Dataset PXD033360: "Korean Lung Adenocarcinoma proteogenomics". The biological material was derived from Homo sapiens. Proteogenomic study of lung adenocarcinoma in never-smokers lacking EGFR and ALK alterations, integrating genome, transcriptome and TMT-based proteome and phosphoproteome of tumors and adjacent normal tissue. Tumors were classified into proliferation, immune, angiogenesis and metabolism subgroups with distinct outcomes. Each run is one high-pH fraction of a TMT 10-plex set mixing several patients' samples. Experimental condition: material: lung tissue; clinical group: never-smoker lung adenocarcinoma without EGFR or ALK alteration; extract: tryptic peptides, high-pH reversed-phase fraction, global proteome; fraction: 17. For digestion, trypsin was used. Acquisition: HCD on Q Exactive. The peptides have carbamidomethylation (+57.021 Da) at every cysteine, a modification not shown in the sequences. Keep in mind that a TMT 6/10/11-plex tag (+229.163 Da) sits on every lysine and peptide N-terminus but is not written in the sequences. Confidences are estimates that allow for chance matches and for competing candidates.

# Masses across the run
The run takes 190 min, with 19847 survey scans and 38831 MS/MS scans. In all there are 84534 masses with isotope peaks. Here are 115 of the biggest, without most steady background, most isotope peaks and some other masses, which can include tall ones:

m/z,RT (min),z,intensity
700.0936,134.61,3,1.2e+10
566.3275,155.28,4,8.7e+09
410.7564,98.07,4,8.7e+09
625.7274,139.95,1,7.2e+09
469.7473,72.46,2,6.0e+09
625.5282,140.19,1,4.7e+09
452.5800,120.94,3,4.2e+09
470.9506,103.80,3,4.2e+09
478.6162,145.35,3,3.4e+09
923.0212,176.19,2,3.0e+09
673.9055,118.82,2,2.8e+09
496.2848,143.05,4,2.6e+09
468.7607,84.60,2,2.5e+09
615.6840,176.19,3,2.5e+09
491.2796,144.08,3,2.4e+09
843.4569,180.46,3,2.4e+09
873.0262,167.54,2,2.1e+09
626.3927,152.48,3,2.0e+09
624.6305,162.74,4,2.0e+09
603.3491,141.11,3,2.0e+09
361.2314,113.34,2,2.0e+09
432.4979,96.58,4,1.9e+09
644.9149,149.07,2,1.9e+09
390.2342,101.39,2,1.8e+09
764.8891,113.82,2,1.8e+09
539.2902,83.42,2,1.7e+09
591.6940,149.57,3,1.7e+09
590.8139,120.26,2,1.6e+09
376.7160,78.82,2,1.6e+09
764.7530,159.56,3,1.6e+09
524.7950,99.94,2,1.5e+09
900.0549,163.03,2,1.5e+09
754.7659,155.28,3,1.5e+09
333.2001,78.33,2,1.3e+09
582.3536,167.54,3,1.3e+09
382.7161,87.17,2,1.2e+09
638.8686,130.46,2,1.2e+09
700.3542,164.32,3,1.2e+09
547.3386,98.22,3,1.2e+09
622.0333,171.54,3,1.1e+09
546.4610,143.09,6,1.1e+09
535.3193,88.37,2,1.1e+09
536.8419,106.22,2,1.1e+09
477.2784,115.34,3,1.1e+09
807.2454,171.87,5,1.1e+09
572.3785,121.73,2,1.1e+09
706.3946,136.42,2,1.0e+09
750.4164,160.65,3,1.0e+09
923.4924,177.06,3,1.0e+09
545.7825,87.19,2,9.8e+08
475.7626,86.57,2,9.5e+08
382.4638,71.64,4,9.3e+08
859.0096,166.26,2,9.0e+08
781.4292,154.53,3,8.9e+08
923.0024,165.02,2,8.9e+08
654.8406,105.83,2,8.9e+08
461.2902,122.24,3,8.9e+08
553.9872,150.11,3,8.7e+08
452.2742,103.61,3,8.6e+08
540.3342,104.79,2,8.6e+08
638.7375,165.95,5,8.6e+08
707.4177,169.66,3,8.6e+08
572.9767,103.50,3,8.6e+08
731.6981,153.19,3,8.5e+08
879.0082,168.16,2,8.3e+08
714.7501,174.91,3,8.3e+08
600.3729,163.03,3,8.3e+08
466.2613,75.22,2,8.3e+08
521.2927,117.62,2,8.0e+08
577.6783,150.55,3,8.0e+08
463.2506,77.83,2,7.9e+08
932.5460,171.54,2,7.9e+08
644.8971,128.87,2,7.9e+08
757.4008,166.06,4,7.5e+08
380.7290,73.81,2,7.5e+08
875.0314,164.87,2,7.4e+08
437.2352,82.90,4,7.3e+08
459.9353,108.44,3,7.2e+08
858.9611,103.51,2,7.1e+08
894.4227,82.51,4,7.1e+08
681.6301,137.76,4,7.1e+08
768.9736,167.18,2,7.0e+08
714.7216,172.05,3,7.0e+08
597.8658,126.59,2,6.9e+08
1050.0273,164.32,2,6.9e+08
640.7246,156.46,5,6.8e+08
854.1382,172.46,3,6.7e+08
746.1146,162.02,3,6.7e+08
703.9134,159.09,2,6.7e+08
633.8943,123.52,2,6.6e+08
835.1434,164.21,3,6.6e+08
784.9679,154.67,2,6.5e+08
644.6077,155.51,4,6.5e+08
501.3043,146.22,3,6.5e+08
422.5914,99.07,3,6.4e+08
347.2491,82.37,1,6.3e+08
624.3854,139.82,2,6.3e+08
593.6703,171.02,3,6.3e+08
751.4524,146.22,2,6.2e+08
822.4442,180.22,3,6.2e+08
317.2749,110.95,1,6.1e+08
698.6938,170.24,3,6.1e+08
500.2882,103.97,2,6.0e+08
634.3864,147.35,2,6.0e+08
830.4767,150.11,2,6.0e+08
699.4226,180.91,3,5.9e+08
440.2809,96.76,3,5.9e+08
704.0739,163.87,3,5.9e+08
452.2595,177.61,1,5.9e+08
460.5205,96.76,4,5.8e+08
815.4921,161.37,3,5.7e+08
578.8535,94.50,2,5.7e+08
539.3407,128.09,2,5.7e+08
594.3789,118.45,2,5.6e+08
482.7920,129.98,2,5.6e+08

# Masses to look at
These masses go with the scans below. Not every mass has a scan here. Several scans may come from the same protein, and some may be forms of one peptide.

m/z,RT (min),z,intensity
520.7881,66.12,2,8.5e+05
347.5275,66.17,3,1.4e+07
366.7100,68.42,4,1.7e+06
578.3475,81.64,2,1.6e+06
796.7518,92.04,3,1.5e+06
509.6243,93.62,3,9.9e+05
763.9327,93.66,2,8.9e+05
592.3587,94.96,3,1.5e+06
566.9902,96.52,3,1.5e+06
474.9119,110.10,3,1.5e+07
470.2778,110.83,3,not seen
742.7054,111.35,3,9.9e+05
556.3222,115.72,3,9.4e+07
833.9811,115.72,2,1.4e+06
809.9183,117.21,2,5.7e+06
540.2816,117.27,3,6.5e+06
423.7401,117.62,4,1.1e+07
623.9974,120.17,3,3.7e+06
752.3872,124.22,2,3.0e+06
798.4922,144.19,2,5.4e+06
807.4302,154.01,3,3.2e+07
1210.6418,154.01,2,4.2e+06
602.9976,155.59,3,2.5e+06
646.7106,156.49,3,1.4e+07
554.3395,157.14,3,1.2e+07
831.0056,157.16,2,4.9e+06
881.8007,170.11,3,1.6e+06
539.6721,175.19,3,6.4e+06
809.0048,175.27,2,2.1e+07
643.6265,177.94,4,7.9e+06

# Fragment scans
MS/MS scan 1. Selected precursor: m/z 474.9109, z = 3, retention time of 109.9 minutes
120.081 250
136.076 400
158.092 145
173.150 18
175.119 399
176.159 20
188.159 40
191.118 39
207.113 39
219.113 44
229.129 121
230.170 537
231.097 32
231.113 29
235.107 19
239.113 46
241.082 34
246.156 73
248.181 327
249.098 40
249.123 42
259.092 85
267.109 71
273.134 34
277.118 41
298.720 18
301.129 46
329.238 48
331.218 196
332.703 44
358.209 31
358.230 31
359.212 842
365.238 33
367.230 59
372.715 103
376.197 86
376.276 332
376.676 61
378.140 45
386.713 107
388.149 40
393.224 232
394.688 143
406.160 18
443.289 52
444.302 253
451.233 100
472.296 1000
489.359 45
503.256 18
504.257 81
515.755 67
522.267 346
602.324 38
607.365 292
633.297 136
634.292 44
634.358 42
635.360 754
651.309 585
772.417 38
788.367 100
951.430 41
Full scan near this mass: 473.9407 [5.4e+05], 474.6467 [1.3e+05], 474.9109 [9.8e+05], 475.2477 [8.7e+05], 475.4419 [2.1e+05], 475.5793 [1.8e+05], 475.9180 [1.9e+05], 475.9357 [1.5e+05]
Labelled peaks: y_1+ = 175.119, y_2+ = 246.156, y_3+ = 393.224, y_4+ = 522.267, y_5+ = 651.309, y_6+ = 788.367, y_6++ = 394.688, y_7+ = 951.430, b_1+ = 359.212, b_2+ = 472.296, b_3+ = 635.360, b_4+ = 772.417, b_4++ = 386.713, b_5++ = 451.233, b_6++ = 515.755, y_1-NH3+ = 158.092, y_2-NH3+ = 229.129, y_3-NH3+ = 376.197, y_4-H2O+ = 504.257, y_5-H2O+ = 633.297, a_1+ = 331.218, a_2+ = 444.302, a_3+ = 607.365, internal FA-CO = 191.118, internal FA = 219.113, internal EE-CO = 231.097, internal HE-CO = 239.113, internal EE-H2O = 241.082, internal HE-H2O = 249.098, internal EF-CO = 249.123, internal EE = 259.092, internal HE = 267.109, internal YH-CO = 273.134, internal EF = 277.118, internal YH = 301.129, internal EEF-H2O = 388.149, internal EEF = 406.160, imm F = 120.081, imm Y = 136.076, intact tag = 230.170
Best hit: ELYHEEFAR
Reliability: very high

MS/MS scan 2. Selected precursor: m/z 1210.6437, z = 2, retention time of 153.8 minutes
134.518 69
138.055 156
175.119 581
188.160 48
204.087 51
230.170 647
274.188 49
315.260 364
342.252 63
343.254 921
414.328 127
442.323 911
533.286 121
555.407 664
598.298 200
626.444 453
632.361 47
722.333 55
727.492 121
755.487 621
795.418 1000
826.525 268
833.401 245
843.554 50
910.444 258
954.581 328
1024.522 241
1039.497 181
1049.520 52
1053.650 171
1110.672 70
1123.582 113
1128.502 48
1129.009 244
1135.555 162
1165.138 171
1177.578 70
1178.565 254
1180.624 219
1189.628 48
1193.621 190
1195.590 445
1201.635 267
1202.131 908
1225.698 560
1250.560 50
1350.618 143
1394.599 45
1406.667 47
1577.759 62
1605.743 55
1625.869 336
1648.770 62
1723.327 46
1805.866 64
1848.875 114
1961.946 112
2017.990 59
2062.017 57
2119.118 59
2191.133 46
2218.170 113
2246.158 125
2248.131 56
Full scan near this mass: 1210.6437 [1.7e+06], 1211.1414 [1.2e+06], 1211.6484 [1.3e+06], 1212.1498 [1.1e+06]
Labelled peaks: y_1+ = 175.119, y_2+ = 274.188, y_4+ = 533.286, y_5+ = 632.361, y_6+ = 795.418, y_7+ = 910.444, y_9+ = 1195.590, y_9++ = 598.298, y_14++ = 833.401, b_1+ = 343.254, b_2+ = 442.323, b_3+ = 555.407, b_4+ = 626.444, b_5+ = 755.487, b_6+ = 826.525, b_7+ = 954.581, b_8+ = 1053.650, b_9+ = 1110.672, b_10+ = 1225.698, b_13+ = 1625.869, b_16++ = 1024.522, b_18+ = 2246.158, b_18++ = 1123.582, y_8-NH3+ = 1049.520, y_9-H2O+ = 1177.578, y_9-NH3+ = 1178.565, y_11-NH3+ = 1350.618, y_14-NH3+ = 1648.770, y_17-NH3+ = 1961.946, a_1+ = 315.260, a_2+ = 414.328, a_5+ = 727.492, a_18+ = 2218.170, precursor-H2O++ = 1201.635, precursor-NH3++ = 1202.131, intact tag = 230.170
Best hit: LVLAEAQVGDERDYVCVVR
Reliability: very high

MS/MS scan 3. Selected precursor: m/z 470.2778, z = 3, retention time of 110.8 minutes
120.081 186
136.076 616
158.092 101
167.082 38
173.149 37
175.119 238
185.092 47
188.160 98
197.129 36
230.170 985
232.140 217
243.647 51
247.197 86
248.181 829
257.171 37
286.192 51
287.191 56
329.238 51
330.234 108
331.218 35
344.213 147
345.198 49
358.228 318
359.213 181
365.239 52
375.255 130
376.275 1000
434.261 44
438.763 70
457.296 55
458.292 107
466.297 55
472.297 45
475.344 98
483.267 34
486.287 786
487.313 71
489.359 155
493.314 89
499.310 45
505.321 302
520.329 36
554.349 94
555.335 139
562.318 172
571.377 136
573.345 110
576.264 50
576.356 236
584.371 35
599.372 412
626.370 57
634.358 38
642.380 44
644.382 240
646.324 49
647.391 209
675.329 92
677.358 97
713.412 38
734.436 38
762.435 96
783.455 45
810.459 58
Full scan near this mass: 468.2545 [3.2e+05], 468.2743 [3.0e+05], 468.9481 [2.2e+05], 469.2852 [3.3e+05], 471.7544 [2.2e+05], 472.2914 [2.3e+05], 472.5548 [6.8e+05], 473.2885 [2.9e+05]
Labelled peaks: y_1+ = 376.275, y_2+ = 505.321, y_3+ = 576.356, y_4+ = 647.391, y_5+ = 810.459, b_1+ = 358.228, b_2+ = 486.287, b_3+ = 599.372, b_4+ = 762.435, y_2-H2O+ = 487.313, a_1+ = 330.234, a_2+ = 458.292, a_3+ = 571.377, a_4+ = 734.436, imm Y = 136.076, intact tag = 230.170
Best hit: QQIYAAEK
Reliability: very high

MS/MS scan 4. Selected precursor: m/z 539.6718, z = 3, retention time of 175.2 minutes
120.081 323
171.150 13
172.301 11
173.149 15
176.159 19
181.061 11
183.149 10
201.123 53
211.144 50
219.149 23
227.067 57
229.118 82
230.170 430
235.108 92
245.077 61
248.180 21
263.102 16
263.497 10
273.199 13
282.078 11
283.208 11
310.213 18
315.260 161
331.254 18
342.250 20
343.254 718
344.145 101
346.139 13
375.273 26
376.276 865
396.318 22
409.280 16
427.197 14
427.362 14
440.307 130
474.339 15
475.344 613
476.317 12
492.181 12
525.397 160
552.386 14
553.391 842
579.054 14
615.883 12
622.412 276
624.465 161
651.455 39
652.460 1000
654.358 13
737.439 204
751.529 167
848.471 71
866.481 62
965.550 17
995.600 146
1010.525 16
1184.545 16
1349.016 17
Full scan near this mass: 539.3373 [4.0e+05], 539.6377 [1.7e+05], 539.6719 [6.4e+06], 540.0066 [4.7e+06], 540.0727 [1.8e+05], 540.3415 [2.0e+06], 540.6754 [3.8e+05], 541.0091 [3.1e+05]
Labelled peaks: y_1+ = 376.276, y_2+ = 475.344, y_3+ = 622.412, y_4+ = 737.439, y_5+ = 866.481, y_6+ = 965.550, b_1+ = 343.254, b_2+ = 440.307, b_3+ = 553.391, b_4+ = 652.460, b_5+ = 751.529, b_7+ = 995.600, y_5-H2O+ = 848.471, a_1+ = 315.260, a_3+ = 525.397, a_4+ = 624.465, internal PL-CO = 183.149, internal VE-CO = 201.123, internal PL = 211.144, internal ED-H2O = 227.067, internal VE = 229.118, internal DF-CO = 235.108, internal ED = 245.077, internal DF = 263.102, internal PLV = 310.213, internal VED = 344.145, internal PLVV = 409.280, imm F = 120.081, intact tag = 230.170
Best hit: LPLVVEDFVK
Reliability: very high

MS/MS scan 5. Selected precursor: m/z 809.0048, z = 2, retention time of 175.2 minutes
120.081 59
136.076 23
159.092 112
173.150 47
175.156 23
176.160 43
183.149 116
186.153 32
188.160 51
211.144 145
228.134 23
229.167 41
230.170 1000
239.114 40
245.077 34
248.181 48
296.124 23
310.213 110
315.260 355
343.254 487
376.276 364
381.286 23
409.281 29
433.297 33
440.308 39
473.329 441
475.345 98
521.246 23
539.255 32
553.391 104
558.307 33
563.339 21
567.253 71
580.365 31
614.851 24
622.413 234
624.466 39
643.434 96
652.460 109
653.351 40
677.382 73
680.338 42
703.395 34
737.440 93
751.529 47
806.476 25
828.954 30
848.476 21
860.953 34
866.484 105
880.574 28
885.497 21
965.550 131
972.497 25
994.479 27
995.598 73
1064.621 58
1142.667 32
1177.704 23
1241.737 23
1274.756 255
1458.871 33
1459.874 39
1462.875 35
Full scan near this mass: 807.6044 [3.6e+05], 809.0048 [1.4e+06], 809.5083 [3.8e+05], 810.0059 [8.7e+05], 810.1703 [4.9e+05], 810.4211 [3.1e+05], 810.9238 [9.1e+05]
Same neutral mass as scan 4, at another charge and at about the same time. The peaks in common include that scan's b_5+, b_7+, y_1+, y_2+, y_3+, y_4+, y_5+ and y_6+.
Labelled peaks: y_1+ = 376.276, y_2+ = 475.345, y_3+ = 622.413, y_4+ = 737.440, y_5+ = 866.484, y_6+ = 965.550, y_7+ = 1064.621, y_8+ = 1177.704, y_9+ = 1274.756, b_1+ = 343.254, b_2+ = 440.308, b_3+ = 553.391, b_4+ = 652.460, b_5+ = 751.529, b_6+ = 880.574, b_7+ = 995.598, b_8+ = 1142.667, b_9+ = 1241.737, y_5-H2O+ = 848.476, a_1+ = 315.260, a_4+ = 624.466, internal PL-CO = 183.149, internal PL = 211.144, internal ED = 245.077, internal PLV = 310.213, internal PLVV = 409.281, internal PLVVED = 653.351, imm F = 120.081, intact tag = 230.170
Best hit: LPLVVEDFVK
Reliability: very high

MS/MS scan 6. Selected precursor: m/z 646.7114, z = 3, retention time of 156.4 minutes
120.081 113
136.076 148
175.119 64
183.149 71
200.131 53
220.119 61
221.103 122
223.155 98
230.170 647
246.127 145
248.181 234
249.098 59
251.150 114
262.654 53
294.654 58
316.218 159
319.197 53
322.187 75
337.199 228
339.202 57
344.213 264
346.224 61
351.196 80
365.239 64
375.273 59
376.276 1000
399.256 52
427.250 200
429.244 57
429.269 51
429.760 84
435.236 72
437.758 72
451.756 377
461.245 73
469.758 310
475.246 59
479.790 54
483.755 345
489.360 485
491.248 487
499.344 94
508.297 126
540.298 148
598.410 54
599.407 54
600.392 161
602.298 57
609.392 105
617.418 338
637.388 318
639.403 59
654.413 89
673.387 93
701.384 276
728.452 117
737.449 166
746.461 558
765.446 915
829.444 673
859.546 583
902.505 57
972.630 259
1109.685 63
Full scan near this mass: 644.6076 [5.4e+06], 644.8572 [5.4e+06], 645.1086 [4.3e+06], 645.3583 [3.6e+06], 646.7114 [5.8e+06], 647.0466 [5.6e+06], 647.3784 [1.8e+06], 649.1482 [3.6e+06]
Labelled peaks: y_1+ = 376.276, y_2+ = 489.360, y_3+ = 617.418, y_4+ = 746.461, y_5+ = 859.546, y_6+ = 972.630, y_7+ = 1109.685, b_1+ = 344.213, b_2+ = 491.248, b_4+ = 701.384, b_5+ = 829.444, b_6++ = 483.755, b_7++ = 540.298, y_3-H2O+ = 599.407, y_3-NH3+ = 600.392, y_4-H2O+ = 728.452, b_2-CH4SO+ = 427.250, b_4-CH4SO+ = 637.388, b_5-CH4SO+ = 765.446, b_6-CH4SO+ = 902.505, b_6-NH3++ = 475.246, a_1+ = 316.218, a_4+ = 673.387, internal HL-CO = 223.155, internal HL = 251.150, internal PLQ = 339.202, intact tag = 230.170
Best hit: NM(ox)PLQHLLEQIK
Reliability: very high

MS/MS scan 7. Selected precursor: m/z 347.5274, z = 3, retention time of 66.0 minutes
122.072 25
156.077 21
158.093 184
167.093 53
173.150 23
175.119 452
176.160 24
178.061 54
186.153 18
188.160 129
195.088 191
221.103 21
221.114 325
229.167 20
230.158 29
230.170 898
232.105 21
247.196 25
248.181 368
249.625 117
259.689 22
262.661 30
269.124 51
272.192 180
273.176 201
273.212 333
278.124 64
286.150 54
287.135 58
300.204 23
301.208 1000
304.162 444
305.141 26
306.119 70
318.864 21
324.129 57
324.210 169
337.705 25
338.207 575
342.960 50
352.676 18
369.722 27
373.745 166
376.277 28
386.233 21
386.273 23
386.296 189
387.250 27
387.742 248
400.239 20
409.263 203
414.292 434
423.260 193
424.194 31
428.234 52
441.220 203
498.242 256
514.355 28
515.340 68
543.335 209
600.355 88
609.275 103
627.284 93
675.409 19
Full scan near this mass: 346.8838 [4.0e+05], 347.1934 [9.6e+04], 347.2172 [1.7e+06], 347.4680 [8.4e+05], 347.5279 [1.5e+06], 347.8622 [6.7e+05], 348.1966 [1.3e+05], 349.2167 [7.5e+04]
Labelled peaks: y_1+ = 175.119, y_2+ = 304.162, y_3+ = 441.220, y_3++ = 221.114, y_4+ = 498.242, y_4++ = 249.625, y_5+ = 627.284, b_1+ = 301.208, b_2+ = 414.292, b_3+ = 543.335, b_4+ = 600.355, y_1-NH3+ = 158.093, y_2-H2O+ = 286.150, y_2-NH3+ = 287.135, y_3-NH3+ = 424.194, y_5-H2O+ = 609.275, y_5-H2O++ = 305.141, a_1+ = 273.212, a_2+ = 386.296, a_3+ = 515.340, internal GH-CO = 167.093, internal GH = 195.088, internal EGH-H2O = 306.119, internal EGH = 324.129, intact tag = 230.170
Best hit: ALEGHER
Reliability: very high

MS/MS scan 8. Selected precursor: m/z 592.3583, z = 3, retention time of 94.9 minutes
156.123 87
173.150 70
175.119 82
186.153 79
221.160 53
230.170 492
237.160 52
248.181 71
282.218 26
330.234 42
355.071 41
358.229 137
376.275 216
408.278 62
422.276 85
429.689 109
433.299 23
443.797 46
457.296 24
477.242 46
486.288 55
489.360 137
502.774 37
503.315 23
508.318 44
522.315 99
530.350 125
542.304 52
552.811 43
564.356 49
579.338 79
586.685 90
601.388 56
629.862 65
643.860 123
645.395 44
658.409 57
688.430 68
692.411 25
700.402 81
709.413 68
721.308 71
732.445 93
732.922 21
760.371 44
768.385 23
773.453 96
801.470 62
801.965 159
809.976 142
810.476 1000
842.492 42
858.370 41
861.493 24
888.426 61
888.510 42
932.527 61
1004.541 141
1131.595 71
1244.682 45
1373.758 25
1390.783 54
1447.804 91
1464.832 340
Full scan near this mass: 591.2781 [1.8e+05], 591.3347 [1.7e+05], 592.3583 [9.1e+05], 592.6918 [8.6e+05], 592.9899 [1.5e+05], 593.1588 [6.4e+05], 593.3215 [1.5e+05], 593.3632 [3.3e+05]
Labelled peaks: y_1+ = 376.275, y_2+ = 489.360, y_4+ = 732.445, y_5+ = 861.493, y_6+ = 932.527, y_7++ = 645.395, b_1+ = 358.229, b_2+ = 486.288, b_3++ = 422.276, b_5++ = 522.315, b_6++ = 579.338, b_7++ = 643.860, b_8++ = 700.402, a_1+ = 330.234, precursor-NH3+++ = 586.685, intact tag = 230.170
Best hit: QQKAENELK
Reliability: very high

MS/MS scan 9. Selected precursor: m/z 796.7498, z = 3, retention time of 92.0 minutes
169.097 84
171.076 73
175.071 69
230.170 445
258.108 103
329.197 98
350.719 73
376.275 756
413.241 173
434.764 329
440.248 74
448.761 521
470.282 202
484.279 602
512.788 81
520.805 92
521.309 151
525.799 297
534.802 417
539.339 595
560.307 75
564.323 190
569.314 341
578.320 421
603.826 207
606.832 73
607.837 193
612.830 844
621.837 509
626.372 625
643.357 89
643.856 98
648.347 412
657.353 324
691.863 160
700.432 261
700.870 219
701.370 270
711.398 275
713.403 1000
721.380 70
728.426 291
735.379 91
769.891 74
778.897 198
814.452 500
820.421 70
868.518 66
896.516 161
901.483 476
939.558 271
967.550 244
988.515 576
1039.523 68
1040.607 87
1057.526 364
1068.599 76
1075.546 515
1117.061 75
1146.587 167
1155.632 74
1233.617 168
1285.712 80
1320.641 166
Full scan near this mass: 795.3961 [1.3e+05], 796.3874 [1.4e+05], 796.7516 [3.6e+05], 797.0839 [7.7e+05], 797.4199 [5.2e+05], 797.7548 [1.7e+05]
Labelled peaks: y_1+ = 376.275, y_2+ = 539.339, y_3+ = 626.372, y_4+ = 713.403, y_5+ = 814.452, y_6+ = 901.483, y_7+ = 988.515, y_8+ = 1075.546, y_9+ = 1146.587, y_10+ = 1233.617, y_11+ = 1320.641, b_4++ = 329.197, b_5+ = 728.426, b_6++ = 413.241, b_7+ = 896.516, b_7++ = 448.761, b_8+ = 967.550, b_8++ = 484.279, b_9+ = 1068.599, b_9++ = 534.802, b_10+ = 1155.632, b_10++ = 578.320, b_11++ = 621.837, b_12++ = 657.353, b_13++ = 700.870, b_5-NH3+ = 711.398, b_7-NH3++ = 440.248, b_9-H2O++ = 525.799, b_10-H2O++ = 569.314, b_11-H2O++ = 612.830, b_12-H2O++ = 648.347, b_13-H2O++ = 691.863, b_14-H2O++ = 735.379, b_15-H2O++ = 778.897, a_5+ = 700.432, a_7+ = 868.518, a_8+ = 939.558, a_9+ = 1040.607, internal AP = 169.097, internal SS = 175.071, intact tag = 230.170, b_13++ isotope = 701.370
Best hit: RSPSAPAATSSASSSTSSYK
Reliability: very high

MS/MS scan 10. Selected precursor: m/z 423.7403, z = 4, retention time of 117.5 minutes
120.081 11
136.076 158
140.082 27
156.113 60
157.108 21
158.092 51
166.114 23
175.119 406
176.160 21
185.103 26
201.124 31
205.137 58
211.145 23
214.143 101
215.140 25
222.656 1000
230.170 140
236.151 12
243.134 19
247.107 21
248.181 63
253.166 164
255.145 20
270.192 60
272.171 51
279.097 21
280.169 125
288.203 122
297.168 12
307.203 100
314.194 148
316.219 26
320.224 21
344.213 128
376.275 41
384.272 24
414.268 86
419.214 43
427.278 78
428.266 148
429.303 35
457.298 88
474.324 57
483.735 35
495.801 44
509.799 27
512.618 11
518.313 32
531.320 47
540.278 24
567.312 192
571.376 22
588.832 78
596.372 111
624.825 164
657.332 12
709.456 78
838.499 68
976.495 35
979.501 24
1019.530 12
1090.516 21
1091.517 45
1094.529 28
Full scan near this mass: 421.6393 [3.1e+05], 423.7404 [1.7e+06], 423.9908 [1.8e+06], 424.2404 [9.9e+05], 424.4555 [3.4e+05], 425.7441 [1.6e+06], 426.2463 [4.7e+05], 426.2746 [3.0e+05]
Labelled peaks: y_1+ = 175.119, y_2++ = 166.114, y_3++ = 222.656, y_4++ = 280.169, y_6++ = 419.214, y_7++ = 483.735, y_8++ = 540.278, b_1+ = 344.213, b_2+ = 457.298, b_3++ = 307.203, b_5++ = 428.266, b_6++ = 509.799, b_7++ = 567.312, b_8++ = 624.825, y_1-H2O+ = 157.108, y_1-NH3+ = 158.092, y_2-NH3+ = 314.194, y_3-NH3+ = 427.278, y_3-NH3++ = 214.143, y_5-NH3+ = 657.332, b_3-NH3+ = 596.372, b_4-NH3+ = 709.456, b_5-NH3+ = 838.499, a_1+ = 316.219, a_2+ = 429.303, internal LE-CO = 215.140, internal LE = 243.134, internal LR = 270.192, internal YD = 279.097, imm Y = 136.076, intact tag = 230.170
Best hit: NLRLEYDDLRR
Reliability: very high

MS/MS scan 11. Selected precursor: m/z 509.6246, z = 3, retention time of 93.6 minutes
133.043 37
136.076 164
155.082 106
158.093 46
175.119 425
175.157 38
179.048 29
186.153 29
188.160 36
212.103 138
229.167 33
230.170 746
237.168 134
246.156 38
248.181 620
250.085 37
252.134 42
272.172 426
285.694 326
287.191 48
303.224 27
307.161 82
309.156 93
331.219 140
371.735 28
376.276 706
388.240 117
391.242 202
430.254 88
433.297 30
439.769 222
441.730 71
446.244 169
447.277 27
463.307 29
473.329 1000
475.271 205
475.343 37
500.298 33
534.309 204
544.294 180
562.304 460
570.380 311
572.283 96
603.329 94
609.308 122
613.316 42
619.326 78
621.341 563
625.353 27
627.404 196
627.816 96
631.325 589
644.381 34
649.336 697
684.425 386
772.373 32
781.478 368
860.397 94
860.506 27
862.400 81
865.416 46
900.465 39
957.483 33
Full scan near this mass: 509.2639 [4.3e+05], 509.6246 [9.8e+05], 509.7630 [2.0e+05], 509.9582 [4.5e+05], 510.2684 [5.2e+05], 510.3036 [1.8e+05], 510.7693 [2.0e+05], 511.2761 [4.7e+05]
Labelled peaks: y_1+ = 376.276, y_2+ = 473.329, y_2++ = 237.168, y_3+ = 570.380, y_3++ = 285.694, y_4+ = 627.404, y_5+ = 684.425, y_6+ = 781.478, y_6++ = 391.242, y_7++ = 439.769, b_1+ = 331.219, b_2+ = 388.240, b_3+ = 475.271, b_4+ = 562.304, b_5+ = 649.336, b_8+ = 900.465, b_9+ = 957.483, b_4-H2O+ = 544.294, b_5-H2O+ = 631.325, a_1+ = 303.224, a_3+ = 447.277, a_4+ = 534.309, a_5+ = 621.341, internal PG = 155.082, internal PGG = 212.103, internal PPG = 252.134, internal PPGG = 309.156, intact tag = 230.170
Best hit: TGSSSPPGGPPK
Reliability: very high

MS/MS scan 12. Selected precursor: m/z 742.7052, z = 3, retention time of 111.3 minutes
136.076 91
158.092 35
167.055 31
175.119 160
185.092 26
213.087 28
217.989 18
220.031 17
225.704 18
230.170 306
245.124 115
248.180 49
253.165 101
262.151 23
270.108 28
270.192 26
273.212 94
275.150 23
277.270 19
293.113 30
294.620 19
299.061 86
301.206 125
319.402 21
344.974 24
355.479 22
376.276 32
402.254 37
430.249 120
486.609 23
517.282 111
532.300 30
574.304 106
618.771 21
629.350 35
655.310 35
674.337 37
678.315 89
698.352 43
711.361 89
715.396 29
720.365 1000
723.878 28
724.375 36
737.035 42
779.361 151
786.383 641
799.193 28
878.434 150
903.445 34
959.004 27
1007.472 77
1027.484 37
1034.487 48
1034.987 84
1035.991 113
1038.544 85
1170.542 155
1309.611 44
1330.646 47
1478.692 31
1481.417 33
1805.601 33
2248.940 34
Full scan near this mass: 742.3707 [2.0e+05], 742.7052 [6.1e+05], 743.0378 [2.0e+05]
Labelled peaks: y_1+ = 175.119, y_2+ = 262.151, y_8+ = 678.315, y_9+ = 779.361, y_10+ = 878.434, y_11+ = 1007.472, y_12+ = 1170.542, y_14++ = 720.365, b_1+ = 301.206, b_2+ = 430.249, b_3+ = 517.282, b_4+ = 574.304, b_6+ = 786.383, b_10++ = 674.337, b_11++ = 723.878, b_16++ = 903.445, y_1-NH3+ = 158.092, y_2-NH3+ = 245.124, y_13-NH3+ = 1309.611, y_13-NH3++ = 655.310, y_14-H2O++ = 711.361, b_8-NH3+ = 1038.544, b_10-NH3+ = 1330.646, a_1+ = 273.212, a_2+ = 402.254, internal PD-CO = 185.092, internal PD = 213.087, internal GPD = 270.108, internal LR = 270.192, internal YE = 293.113, imm Y = 136.076, intact tag = 230.170, b_11++ isotope = 724.375
Best hit: AESGPDLRYEVTSGGGGTSR picked at isotope +1
Reliability: very high

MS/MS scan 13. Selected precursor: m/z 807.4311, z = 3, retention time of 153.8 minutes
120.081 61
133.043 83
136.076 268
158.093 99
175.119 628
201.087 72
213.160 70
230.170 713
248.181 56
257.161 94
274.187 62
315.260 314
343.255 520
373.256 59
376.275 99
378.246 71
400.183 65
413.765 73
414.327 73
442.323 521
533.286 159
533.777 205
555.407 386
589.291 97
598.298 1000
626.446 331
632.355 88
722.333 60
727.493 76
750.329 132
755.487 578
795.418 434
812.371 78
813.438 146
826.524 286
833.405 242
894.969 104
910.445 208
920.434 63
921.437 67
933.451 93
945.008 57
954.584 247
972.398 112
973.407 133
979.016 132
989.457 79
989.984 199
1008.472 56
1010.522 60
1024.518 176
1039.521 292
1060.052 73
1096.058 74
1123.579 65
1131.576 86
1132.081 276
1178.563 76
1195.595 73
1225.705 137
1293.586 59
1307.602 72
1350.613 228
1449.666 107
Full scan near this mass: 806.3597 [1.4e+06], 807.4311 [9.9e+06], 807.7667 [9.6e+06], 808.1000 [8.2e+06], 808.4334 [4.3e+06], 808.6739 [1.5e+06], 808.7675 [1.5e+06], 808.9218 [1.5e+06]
The same neutral mass as scan 2, at another charge and at about the same time. The peaks in common include scan 2's y_2+, y_4+, y_5+, y_6+, y_7+, y_9+, y_9++ and y_14++.
Labelled peaks: y_1+ = 175.119, y_2+ = 274.187, y_3+ = 373.256, y_4+ = 533.286, y_5+ = 632.355, y_6+ = 795.418, y_7+ = 910.445, y_8++ = 533.777, y_9+ = 1195.595, y_9++ = 598.298, y_14++ = 833.405, y_16++ = 933.451, y_17++ = 989.984, y_18++ = 1039.521, b_1+ = 343.255, b_2+ = 442.323, b_3+ = 555.407, b_4+ = 626.446, b_5+ = 755.487, b_6+ = 826.524, b_7+ = 954.584, b_10+ = 1225.705, b_13++ = 813.438, b_14++ = 894.969, b_16++ = 1024.518, b_18++ = 1123.579, y_1-NH3+ = 158.093, y_2-NH3+ = 257.161, y_9-NH3+ = 1178.563, y_9-H2O++ = 589.291, y_10-NH3+ = 1293.586, y_11-NH3+ = 1350.613, a_1+ = 315.260, a_2+ = 414.327, a_5+ = 727.493, internal AE = 201.087, internal VL = 213.160, internal AEAQ = 400.183, imm C(cam) = 133.043, imm Y = 136.076, intact tag = 230.170
Best hit: LVLAEAQVGDERDYVCVVR
Reliability: very high

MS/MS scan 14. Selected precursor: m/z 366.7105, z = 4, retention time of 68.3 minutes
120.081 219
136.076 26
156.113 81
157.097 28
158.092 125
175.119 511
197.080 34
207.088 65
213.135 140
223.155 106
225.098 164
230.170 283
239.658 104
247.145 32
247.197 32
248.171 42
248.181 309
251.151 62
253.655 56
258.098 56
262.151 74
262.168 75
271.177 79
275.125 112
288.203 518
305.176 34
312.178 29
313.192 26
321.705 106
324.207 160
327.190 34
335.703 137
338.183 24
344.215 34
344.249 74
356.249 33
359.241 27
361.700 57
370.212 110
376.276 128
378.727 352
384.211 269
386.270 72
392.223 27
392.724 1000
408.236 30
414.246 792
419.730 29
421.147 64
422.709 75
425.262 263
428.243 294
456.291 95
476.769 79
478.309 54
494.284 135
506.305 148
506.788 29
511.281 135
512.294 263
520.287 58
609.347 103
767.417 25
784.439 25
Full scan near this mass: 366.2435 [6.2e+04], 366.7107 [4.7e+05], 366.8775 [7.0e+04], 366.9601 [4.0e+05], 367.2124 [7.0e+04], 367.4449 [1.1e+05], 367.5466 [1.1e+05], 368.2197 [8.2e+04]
Labelled peaks: y_1+ = 175.119, y_2+ = 288.203, y_3+ = 425.262, y_3++ = 213.135, y_4+ = 512.294, y_5+ = 609.347, y_5++ = 305.176, b_1+ = 386.270, b_2++ = 262.168, b_3++ = 335.703, b_4+ = 784.439, b_4++ = 392.724, b_4+++ = 262.151, b_5++ = 428.243, b_6++ = 476.769, b_7++ = 520.287, y_1-NH3+ = 158.092, y_2-NH3+ = 271.177, y_3-NH3+ = 408.236, y_4-H2O+ = 494.284, b_2-NH3+ = 506.305, b_2-NH3++ = 253.655, b_3-NH3++ = 327.190, b_4-NH3+ = 767.417, b_4-NH3++ = 384.211, b_5-NH3++ = 419.730, b_7-H2O++ = 511.281, internal SH-H2O = 207.088, internal HI-CO = 223.155, internal SH = 225.098, internal HI = 251.151, internal SHI = 338.183, imm F = 120.081, intact tag = 230.170
Best hit: RHFNAPSHIR
Reliability: very high

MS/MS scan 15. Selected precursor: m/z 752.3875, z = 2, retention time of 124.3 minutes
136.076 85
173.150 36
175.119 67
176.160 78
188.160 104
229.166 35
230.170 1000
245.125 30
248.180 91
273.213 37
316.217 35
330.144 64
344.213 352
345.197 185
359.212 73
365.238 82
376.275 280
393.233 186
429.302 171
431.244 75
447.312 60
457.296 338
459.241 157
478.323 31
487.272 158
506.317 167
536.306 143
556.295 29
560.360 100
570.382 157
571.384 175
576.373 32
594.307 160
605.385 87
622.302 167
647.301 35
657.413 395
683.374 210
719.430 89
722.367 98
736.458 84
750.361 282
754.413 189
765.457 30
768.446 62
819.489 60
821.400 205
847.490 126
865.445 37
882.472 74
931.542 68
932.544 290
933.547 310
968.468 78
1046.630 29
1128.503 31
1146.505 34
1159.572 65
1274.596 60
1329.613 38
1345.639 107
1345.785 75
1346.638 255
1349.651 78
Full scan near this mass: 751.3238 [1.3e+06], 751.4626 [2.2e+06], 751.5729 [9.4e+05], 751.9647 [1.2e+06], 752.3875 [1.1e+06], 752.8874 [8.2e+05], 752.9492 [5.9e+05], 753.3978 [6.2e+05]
Labelled peaks: y_1+ = 376.275, y_2+ = 536.306, y_3+ = 683.374, y_4+ = 754.413, y_5+ = 882.472, y_7+ = 1159.572, b_1+ = 345.197, b_2+ = 459.241, b_3+ = 622.302, b_4+ = 750.361, b_5+ = 821.400, b_6+ = 968.468, b_7+ = 1128.503, y_5-NH3+ = 865.445, a_2+ = 431.244, a_3+ = 594.307, a_4+ = 722.367, imm Y = 136.076, intact tag = 230.170
Best hit: DNYQAFCK
Reliability: very high

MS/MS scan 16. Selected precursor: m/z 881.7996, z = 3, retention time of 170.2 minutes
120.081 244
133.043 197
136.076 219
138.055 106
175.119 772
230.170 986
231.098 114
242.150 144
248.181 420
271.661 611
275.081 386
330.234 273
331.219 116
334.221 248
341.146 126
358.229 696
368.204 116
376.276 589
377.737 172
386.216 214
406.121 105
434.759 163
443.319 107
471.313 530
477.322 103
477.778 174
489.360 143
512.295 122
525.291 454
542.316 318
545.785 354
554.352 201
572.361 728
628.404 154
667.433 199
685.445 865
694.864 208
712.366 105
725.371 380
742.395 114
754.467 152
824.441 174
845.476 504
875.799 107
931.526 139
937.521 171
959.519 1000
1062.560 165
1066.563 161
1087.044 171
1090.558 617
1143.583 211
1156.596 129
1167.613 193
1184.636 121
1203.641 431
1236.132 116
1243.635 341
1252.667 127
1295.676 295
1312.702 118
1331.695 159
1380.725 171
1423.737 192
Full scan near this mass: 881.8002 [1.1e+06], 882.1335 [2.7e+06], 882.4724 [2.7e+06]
Labelled peaks: y_1+ = 175.119, y_2+ = 331.219, y_4+ = 542.316, y_4++ = 271.661, y_6+ = 742.395, y_8++ = 477.778, y_10+ = 1184.636, y_12+ = 1312.702, y_19++ = 1087.044, y_20++ = 1143.583, b_1+ = 358.229, b_2+ = 471.313, b_3+ = 572.361, b_4+ = 685.445, b_5+ = 845.476, b_6+ = 959.519, b_7+ = 1090.558, b_8+ = 1203.641, b_9+ = 1331.695, y_4-NH3+ = 525.291, y_6-NH3+ = 725.371, y_7-NH3+ = 824.441, y_8-NH3+ = 937.521, y_9-NH3+ = 1066.563, y_10-NH3+ = 1167.613, y_12-NH3+ = 1295.676, y_13-NH3+ = 1423.737, y_13-NH3++ = 712.366, b_3-H2O+ = 554.352, b_4-H2O+ = 667.433, a_1+ = 330.234, a_2+ = 443.319, a_6+ = 931.526, a_7+ = 1062.560, precursor-H2O+++ = 875.799, internal TE = 231.098, internal LQ = 242.150, internal CN = 275.081, internal EPN = 341.146, internal PNR = 368.204, internal CNM = 406.121, imm C(cam) = 133.043, intact tag = 230.170
Best hit: QLTICNMLQGATELVAEPNRR
Reliability: very high

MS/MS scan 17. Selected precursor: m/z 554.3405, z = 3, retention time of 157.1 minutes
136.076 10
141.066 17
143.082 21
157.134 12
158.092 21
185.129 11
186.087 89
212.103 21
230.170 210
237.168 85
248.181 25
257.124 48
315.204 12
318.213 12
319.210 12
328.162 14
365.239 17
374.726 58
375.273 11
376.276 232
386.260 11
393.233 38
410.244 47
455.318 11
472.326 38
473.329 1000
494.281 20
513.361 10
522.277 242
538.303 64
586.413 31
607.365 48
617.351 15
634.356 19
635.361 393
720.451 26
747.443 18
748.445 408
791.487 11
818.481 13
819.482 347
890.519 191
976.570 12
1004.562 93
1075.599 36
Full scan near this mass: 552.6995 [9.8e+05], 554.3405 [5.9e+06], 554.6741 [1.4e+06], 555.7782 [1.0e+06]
Labelled peaks: y_1+ = 376.276, y_2+ = 473.329, y_2++ = 237.168, y_3+ = 586.413, b_1+ = 393.233, b_2+ = 522.277, b_3+ = 635.361, b_4+ = 748.445, b_5+ = 819.482, b_6+ = 890.519, b_7+ = 1004.562, b_8+ = 1075.599, y_2-H2O+ = 455.318, b_3-H2O+ = 617.351, a_1+ = 365.239, a_2+ = 494.281, a_3+ = 607.365, a_4+ = 720.451, a_5+ = 791.487, a_7+ = 976.570, internal AA = 143.082, internal LA-CO = 157.134, internal AN-CO = 158.092, internal LA = 185.129, internal AN = 186.087, internal AAN = 257.124, internal AANA = 328.162, imm Y = 136.076, intact tag = 230.170
Best hit: YEILAANAIPK
Reliability: very high

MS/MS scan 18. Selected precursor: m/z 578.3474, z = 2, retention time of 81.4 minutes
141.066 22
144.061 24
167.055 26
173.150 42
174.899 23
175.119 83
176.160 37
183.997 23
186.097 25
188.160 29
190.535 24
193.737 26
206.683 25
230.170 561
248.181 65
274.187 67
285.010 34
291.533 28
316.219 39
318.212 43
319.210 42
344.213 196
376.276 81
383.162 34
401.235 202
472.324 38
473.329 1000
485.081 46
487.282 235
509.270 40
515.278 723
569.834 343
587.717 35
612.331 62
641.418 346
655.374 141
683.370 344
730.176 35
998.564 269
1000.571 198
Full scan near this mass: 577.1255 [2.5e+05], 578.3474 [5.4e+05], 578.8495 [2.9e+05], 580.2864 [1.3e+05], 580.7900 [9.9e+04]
Labelled peaks: y_1+ = 376.276, y_2+ = 473.329, y_4+ = 641.418, b_1+ = 344.213, b_2+ = 401.235, b_3+ = 515.278, b_4+ = 612.331, b_5+ = 683.370, a_1+ = 316.219, a_3+ = 487.282, a_5+ = 655.374, precursor-NH3++ = 569.834, intact tag = 230.170
Best hit: NGNPAPK
Reliability: very high

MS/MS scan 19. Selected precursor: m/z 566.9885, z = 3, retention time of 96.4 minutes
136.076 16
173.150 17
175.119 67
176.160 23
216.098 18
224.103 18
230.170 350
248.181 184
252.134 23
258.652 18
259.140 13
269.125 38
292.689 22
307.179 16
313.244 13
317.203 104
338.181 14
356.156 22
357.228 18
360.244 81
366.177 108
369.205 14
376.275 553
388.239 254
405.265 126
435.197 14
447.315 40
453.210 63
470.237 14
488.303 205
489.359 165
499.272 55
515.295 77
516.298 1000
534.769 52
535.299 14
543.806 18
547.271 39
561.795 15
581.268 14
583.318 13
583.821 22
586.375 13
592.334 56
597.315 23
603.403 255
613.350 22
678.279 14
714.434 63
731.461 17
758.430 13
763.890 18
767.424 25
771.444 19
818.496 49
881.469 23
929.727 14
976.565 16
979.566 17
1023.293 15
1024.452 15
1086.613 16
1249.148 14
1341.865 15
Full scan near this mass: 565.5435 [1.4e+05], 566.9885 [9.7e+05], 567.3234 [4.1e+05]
Labelled peaks: y_1+ = 376.275, y_2+ = 489.359, y_3+ = 603.403, y_4+ = 731.461, y_5+ = 818.496, y_8+ = 1086.613, y_8++ = 543.806, y_9++ = 592.334, b_1+ = 317.203, b_2+ = 388.239, b_3+ = 516.298, b_4+ = 613.350, b_6+ = 767.424, b_7+ = 881.469, y_3-NH3+ = 586.375, y_4-NH3+ = 714.434, y_8-NH3++ = 535.299, y_9-NH3++ = 583.821, b_3-NH3+ = 499.272, a_2+ = 360.244, a_3+ = 488.303, internal SQ = 216.098, internal PPG = 252.134, internal PGN = 269.125, internal PGNS = 356.156, internal PPGN = 366.177, internal PPGNS = 453.210, internal PPGNSQ = 581.268, intact tag = 230.170
Best hit: SAQPPGNSQNIK
Reliability: very high

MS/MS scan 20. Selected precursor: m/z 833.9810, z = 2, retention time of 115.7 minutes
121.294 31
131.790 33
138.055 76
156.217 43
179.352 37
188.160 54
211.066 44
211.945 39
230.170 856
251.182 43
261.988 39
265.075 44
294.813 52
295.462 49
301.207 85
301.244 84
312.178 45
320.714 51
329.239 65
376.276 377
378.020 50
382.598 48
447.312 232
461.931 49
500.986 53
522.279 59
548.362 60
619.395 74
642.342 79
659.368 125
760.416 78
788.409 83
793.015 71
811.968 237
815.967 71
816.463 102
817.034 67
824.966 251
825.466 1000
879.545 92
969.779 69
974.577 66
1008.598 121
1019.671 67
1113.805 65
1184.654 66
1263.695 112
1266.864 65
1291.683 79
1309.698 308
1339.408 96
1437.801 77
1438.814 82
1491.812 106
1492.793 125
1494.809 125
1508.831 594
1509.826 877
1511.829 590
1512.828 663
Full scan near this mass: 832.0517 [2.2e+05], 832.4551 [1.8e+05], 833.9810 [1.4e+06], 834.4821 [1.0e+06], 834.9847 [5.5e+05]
Labelled peaks: y_1+ = 376.276, y_2+ = 447.312, y_3+ = 548.362, y_4+ = 619.395, y_6+ = 879.545, y_7+ = 1008.598, b_1+ = 301.207, b_4+ = 659.368, b_5+ = 788.409, b_10+ = 1291.683, b_4-NH3+ = 642.342, a_5+ = 760.416, a_10+ = 1263.695, precursor-H2O++ = 824.966, precursor-NH3++ = 825.466, intact tag = 230.170
Best hit: ASRDEIFATAK
Reliability: very high

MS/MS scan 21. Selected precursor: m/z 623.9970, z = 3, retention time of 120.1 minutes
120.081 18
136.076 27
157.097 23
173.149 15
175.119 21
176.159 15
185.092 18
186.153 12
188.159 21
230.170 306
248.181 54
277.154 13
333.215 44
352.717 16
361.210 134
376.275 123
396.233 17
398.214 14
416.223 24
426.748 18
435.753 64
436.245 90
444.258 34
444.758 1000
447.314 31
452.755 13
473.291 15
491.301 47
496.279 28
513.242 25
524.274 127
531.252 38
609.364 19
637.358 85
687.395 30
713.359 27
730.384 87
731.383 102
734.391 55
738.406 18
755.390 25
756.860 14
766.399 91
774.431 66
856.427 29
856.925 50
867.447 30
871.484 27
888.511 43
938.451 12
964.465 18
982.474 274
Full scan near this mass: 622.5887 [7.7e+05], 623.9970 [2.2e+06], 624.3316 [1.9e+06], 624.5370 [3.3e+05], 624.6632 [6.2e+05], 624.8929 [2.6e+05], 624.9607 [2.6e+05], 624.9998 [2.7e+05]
Labelled peaks: y_1+ = 376.275, y_2+ = 491.301, y_4++ = 352.717, y_5++ = 396.233, y_6+ = 888.511, y_6++ = 444.758, y_11++ = 755.390, b_1+ = 361.210, b_2+ = 524.274, b_3+ = 637.358, b_4+ = 766.399, b_5+ = 867.447, b_6+ = 982.474, y_2-H2O+ = 473.291, y_4-NH3+ = 687.395, y_5-NH3+ = 774.431, y_6-NH3+ = 871.484, y_6-H2O++ = 435.753, y_6-NH3++ = 436.245, b_6-H2O+ = 964.465, a_1+ = 333.215, a_2+ = 496.279, a_3+ = 609.364, a_4+ = 738.406, internal PS-CO = 157.097, internal PS = 185.092, internal YL = 277.154, internal PSGR = 398.214, internal PSGRD = 513.242, imm Y = 136.076, intact tag = 230.170
Best hit: MYLETDPSGRDK
Reliability: very high

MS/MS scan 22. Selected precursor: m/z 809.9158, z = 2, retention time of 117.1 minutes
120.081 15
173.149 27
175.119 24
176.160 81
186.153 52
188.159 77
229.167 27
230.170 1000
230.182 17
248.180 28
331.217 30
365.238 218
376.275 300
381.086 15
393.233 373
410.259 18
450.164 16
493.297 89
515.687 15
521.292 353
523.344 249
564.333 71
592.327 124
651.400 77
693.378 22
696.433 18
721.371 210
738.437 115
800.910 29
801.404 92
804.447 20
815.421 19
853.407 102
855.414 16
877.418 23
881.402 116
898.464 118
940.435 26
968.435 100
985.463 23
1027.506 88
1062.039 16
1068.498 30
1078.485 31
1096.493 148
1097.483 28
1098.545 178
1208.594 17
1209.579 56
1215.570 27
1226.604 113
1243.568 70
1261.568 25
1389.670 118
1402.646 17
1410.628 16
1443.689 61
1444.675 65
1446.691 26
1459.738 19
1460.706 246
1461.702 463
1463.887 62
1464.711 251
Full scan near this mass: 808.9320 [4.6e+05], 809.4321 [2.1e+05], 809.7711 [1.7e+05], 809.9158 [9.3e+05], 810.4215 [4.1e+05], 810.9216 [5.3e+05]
Labelled peaks: y_1+ = 376.275, y_2+ = 523.344, y_3+ = 651.400, y_4+ = 738.437, y_5+ = 898.464, y_6+ = 1027.506, y_7+ = 1098.545, y_8+ = 1226.604, b_1+ = 393.233, b_2+ = 521.292, b_3+ = 592.327, b_4+ = 721.371, b_5+ = 881.402, b_6+ = 968.435, b_7+ = 1096.493, b_8+ = 1243.568, y_8-H2O+ = 1208.594, y_8-NH3+ = 1209.579, b_7-H2O+ = 1078.485, a_1+ = 365.238, a_2+ = 493.297, a_3+ = 564.333, a_4+ = 693.378, a_5+ = 853.407, a_6+ = 940.435, a_7+ = 1068.498, a_8+ = 1215.570, precursor-H2O++ = 800.910, precursor-NH3++ = 801.404, imm F = 120.081, intact tag = 230.170
Best hit: YQAECSQFK
Reliability: very high

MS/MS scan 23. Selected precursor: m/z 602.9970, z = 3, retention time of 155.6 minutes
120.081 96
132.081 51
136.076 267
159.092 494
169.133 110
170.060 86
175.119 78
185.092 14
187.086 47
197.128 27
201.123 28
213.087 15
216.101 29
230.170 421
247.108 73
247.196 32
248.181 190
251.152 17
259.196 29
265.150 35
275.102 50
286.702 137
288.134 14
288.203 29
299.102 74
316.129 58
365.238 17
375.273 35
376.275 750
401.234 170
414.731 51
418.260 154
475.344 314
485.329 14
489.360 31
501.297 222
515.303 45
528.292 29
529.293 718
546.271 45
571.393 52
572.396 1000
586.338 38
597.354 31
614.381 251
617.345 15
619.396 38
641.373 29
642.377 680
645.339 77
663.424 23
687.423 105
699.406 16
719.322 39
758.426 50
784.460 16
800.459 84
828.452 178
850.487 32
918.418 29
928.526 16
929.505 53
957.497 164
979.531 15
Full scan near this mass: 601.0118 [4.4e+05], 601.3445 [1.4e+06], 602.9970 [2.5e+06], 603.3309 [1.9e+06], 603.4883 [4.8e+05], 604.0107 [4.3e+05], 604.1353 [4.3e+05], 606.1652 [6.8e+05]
Labelled peaks: y_1+ = 376.275, y_2+ = 475.344, y_3+ = 572.396, y_3++ = 286.702, y_4+ = 687.423, y_5+ = 850.487, y_6+ = 979.531, b_2+ = 401.234, b_3+ = 529.293, b_4+ = 642.377, b_5+ = 828.452, b_6+ = 957.497, a_1+ = 259.196, a_3+ = 501.297, a_4+ = 614.381, a_5+ = 800.459, a_6+ = 929.505, internal PV-CO = 169.133, internal DP-CO = 185.092, internal PV = 197.128, internal DP = 213.087, internal WE-CO = 288.134, internal WE = 316.129, imm Y = 136.076, imm W = 159.092, intact tag = 230.170
Best hit: GNQLWEYDPVK
Reliability: very high

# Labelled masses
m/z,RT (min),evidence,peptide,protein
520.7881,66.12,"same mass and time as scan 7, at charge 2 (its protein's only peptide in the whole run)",ALEGHER,SYVN1 (rests on one peptide)
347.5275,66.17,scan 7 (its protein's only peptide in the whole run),ALEGHER,SYVN1 (rests on one peptide)
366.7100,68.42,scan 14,RHFNAPSHIR,RPL26
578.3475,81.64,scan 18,NGNPAPK,BCAM
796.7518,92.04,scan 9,RSPSAPAATSSASSSTSSYK,LRRC41
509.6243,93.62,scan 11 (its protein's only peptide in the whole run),TGSSSPPGGPPK,PXN (rests on one peptide)
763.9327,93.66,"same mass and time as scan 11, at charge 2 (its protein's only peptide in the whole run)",TGSSSPPGGPPK,PXN (rests on one peptide)
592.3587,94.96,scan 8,QQKAENELK,MYH11
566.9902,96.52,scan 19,SAQPPGNSQNIK,TACC2
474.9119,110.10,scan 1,ELYHEEFAR,SCIN
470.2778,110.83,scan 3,QQIYAAEK,DSP
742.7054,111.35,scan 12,AESGPDLRYEVTSGGGGTSR picked at isotope +1,DSP
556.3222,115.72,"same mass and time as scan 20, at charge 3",ASRDEIFATAK,MYH11
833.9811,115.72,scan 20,ASRDEIFATAK,MYH11
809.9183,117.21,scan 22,YQAECSQFK,DSP
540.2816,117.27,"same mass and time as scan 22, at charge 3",YQAECSQFK,DSP
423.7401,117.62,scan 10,NLRLEYDDLRR,DSP
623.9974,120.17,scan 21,MYLETDPSGRDK,SCIN
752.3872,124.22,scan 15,DNYQAFCK,DSP
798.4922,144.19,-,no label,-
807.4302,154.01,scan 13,LVLAEAQVGDERDYVCVVR,BCAM
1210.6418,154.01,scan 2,LVLAEAQVGDERDYVCVVR,BCAM
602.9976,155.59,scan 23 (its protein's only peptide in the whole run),GNQLWEYDPVK,GALNT1 (rests on one peptide)
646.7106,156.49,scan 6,NM(ox)PLQHLLEQIK,DSP
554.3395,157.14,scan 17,YEILAANAIPK,MYH11
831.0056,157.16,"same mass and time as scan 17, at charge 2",YEILAANAIPK,MYH11
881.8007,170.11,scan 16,QLTICNMLQGATELVAEPNRR,LRRC41
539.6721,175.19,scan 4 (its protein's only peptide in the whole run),LPLVVEDFVK,GATD1 (rests on one peptide)
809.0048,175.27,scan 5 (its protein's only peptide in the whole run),LPLVVEDFVK,GATD1 (rests on one peptide)
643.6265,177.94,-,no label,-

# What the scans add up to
- Scans 1 and 21: 2 peptides of Scinderin (SCIN, Q9Y6U3). These scans cover residues 4-12 and 676-687 of its 715 residues.
- Scans 2, 13 and 18: 2 peptides of Basal cell adhesion molecule (BCAM, P50895). These scans cover residues 110-128 and 176-182 of its 628 residues.
- Scans 3, 6, 10, 12, 15 and 22: 6 peptides of Desmoplakin (DSP, P15924). These scans cover residues 20-39, 408-419, 893-900, 1065-1073, 1726-1736 and 2084-2091 of its 2871 residues.
- Scans 8, 17 and 20: 3 peptides of Myosin-11 (MYH11, P35749). These scans cover residues 728-738, 868-876 and 1666-1676 of its 1972 residues.
- Scans 9 and 16: 2 peptides of Leucine-rich repeat-containing protein 41 (LRRC41, Q15345). These scans cover residues 166-186 and 356-375 of its 812 residues.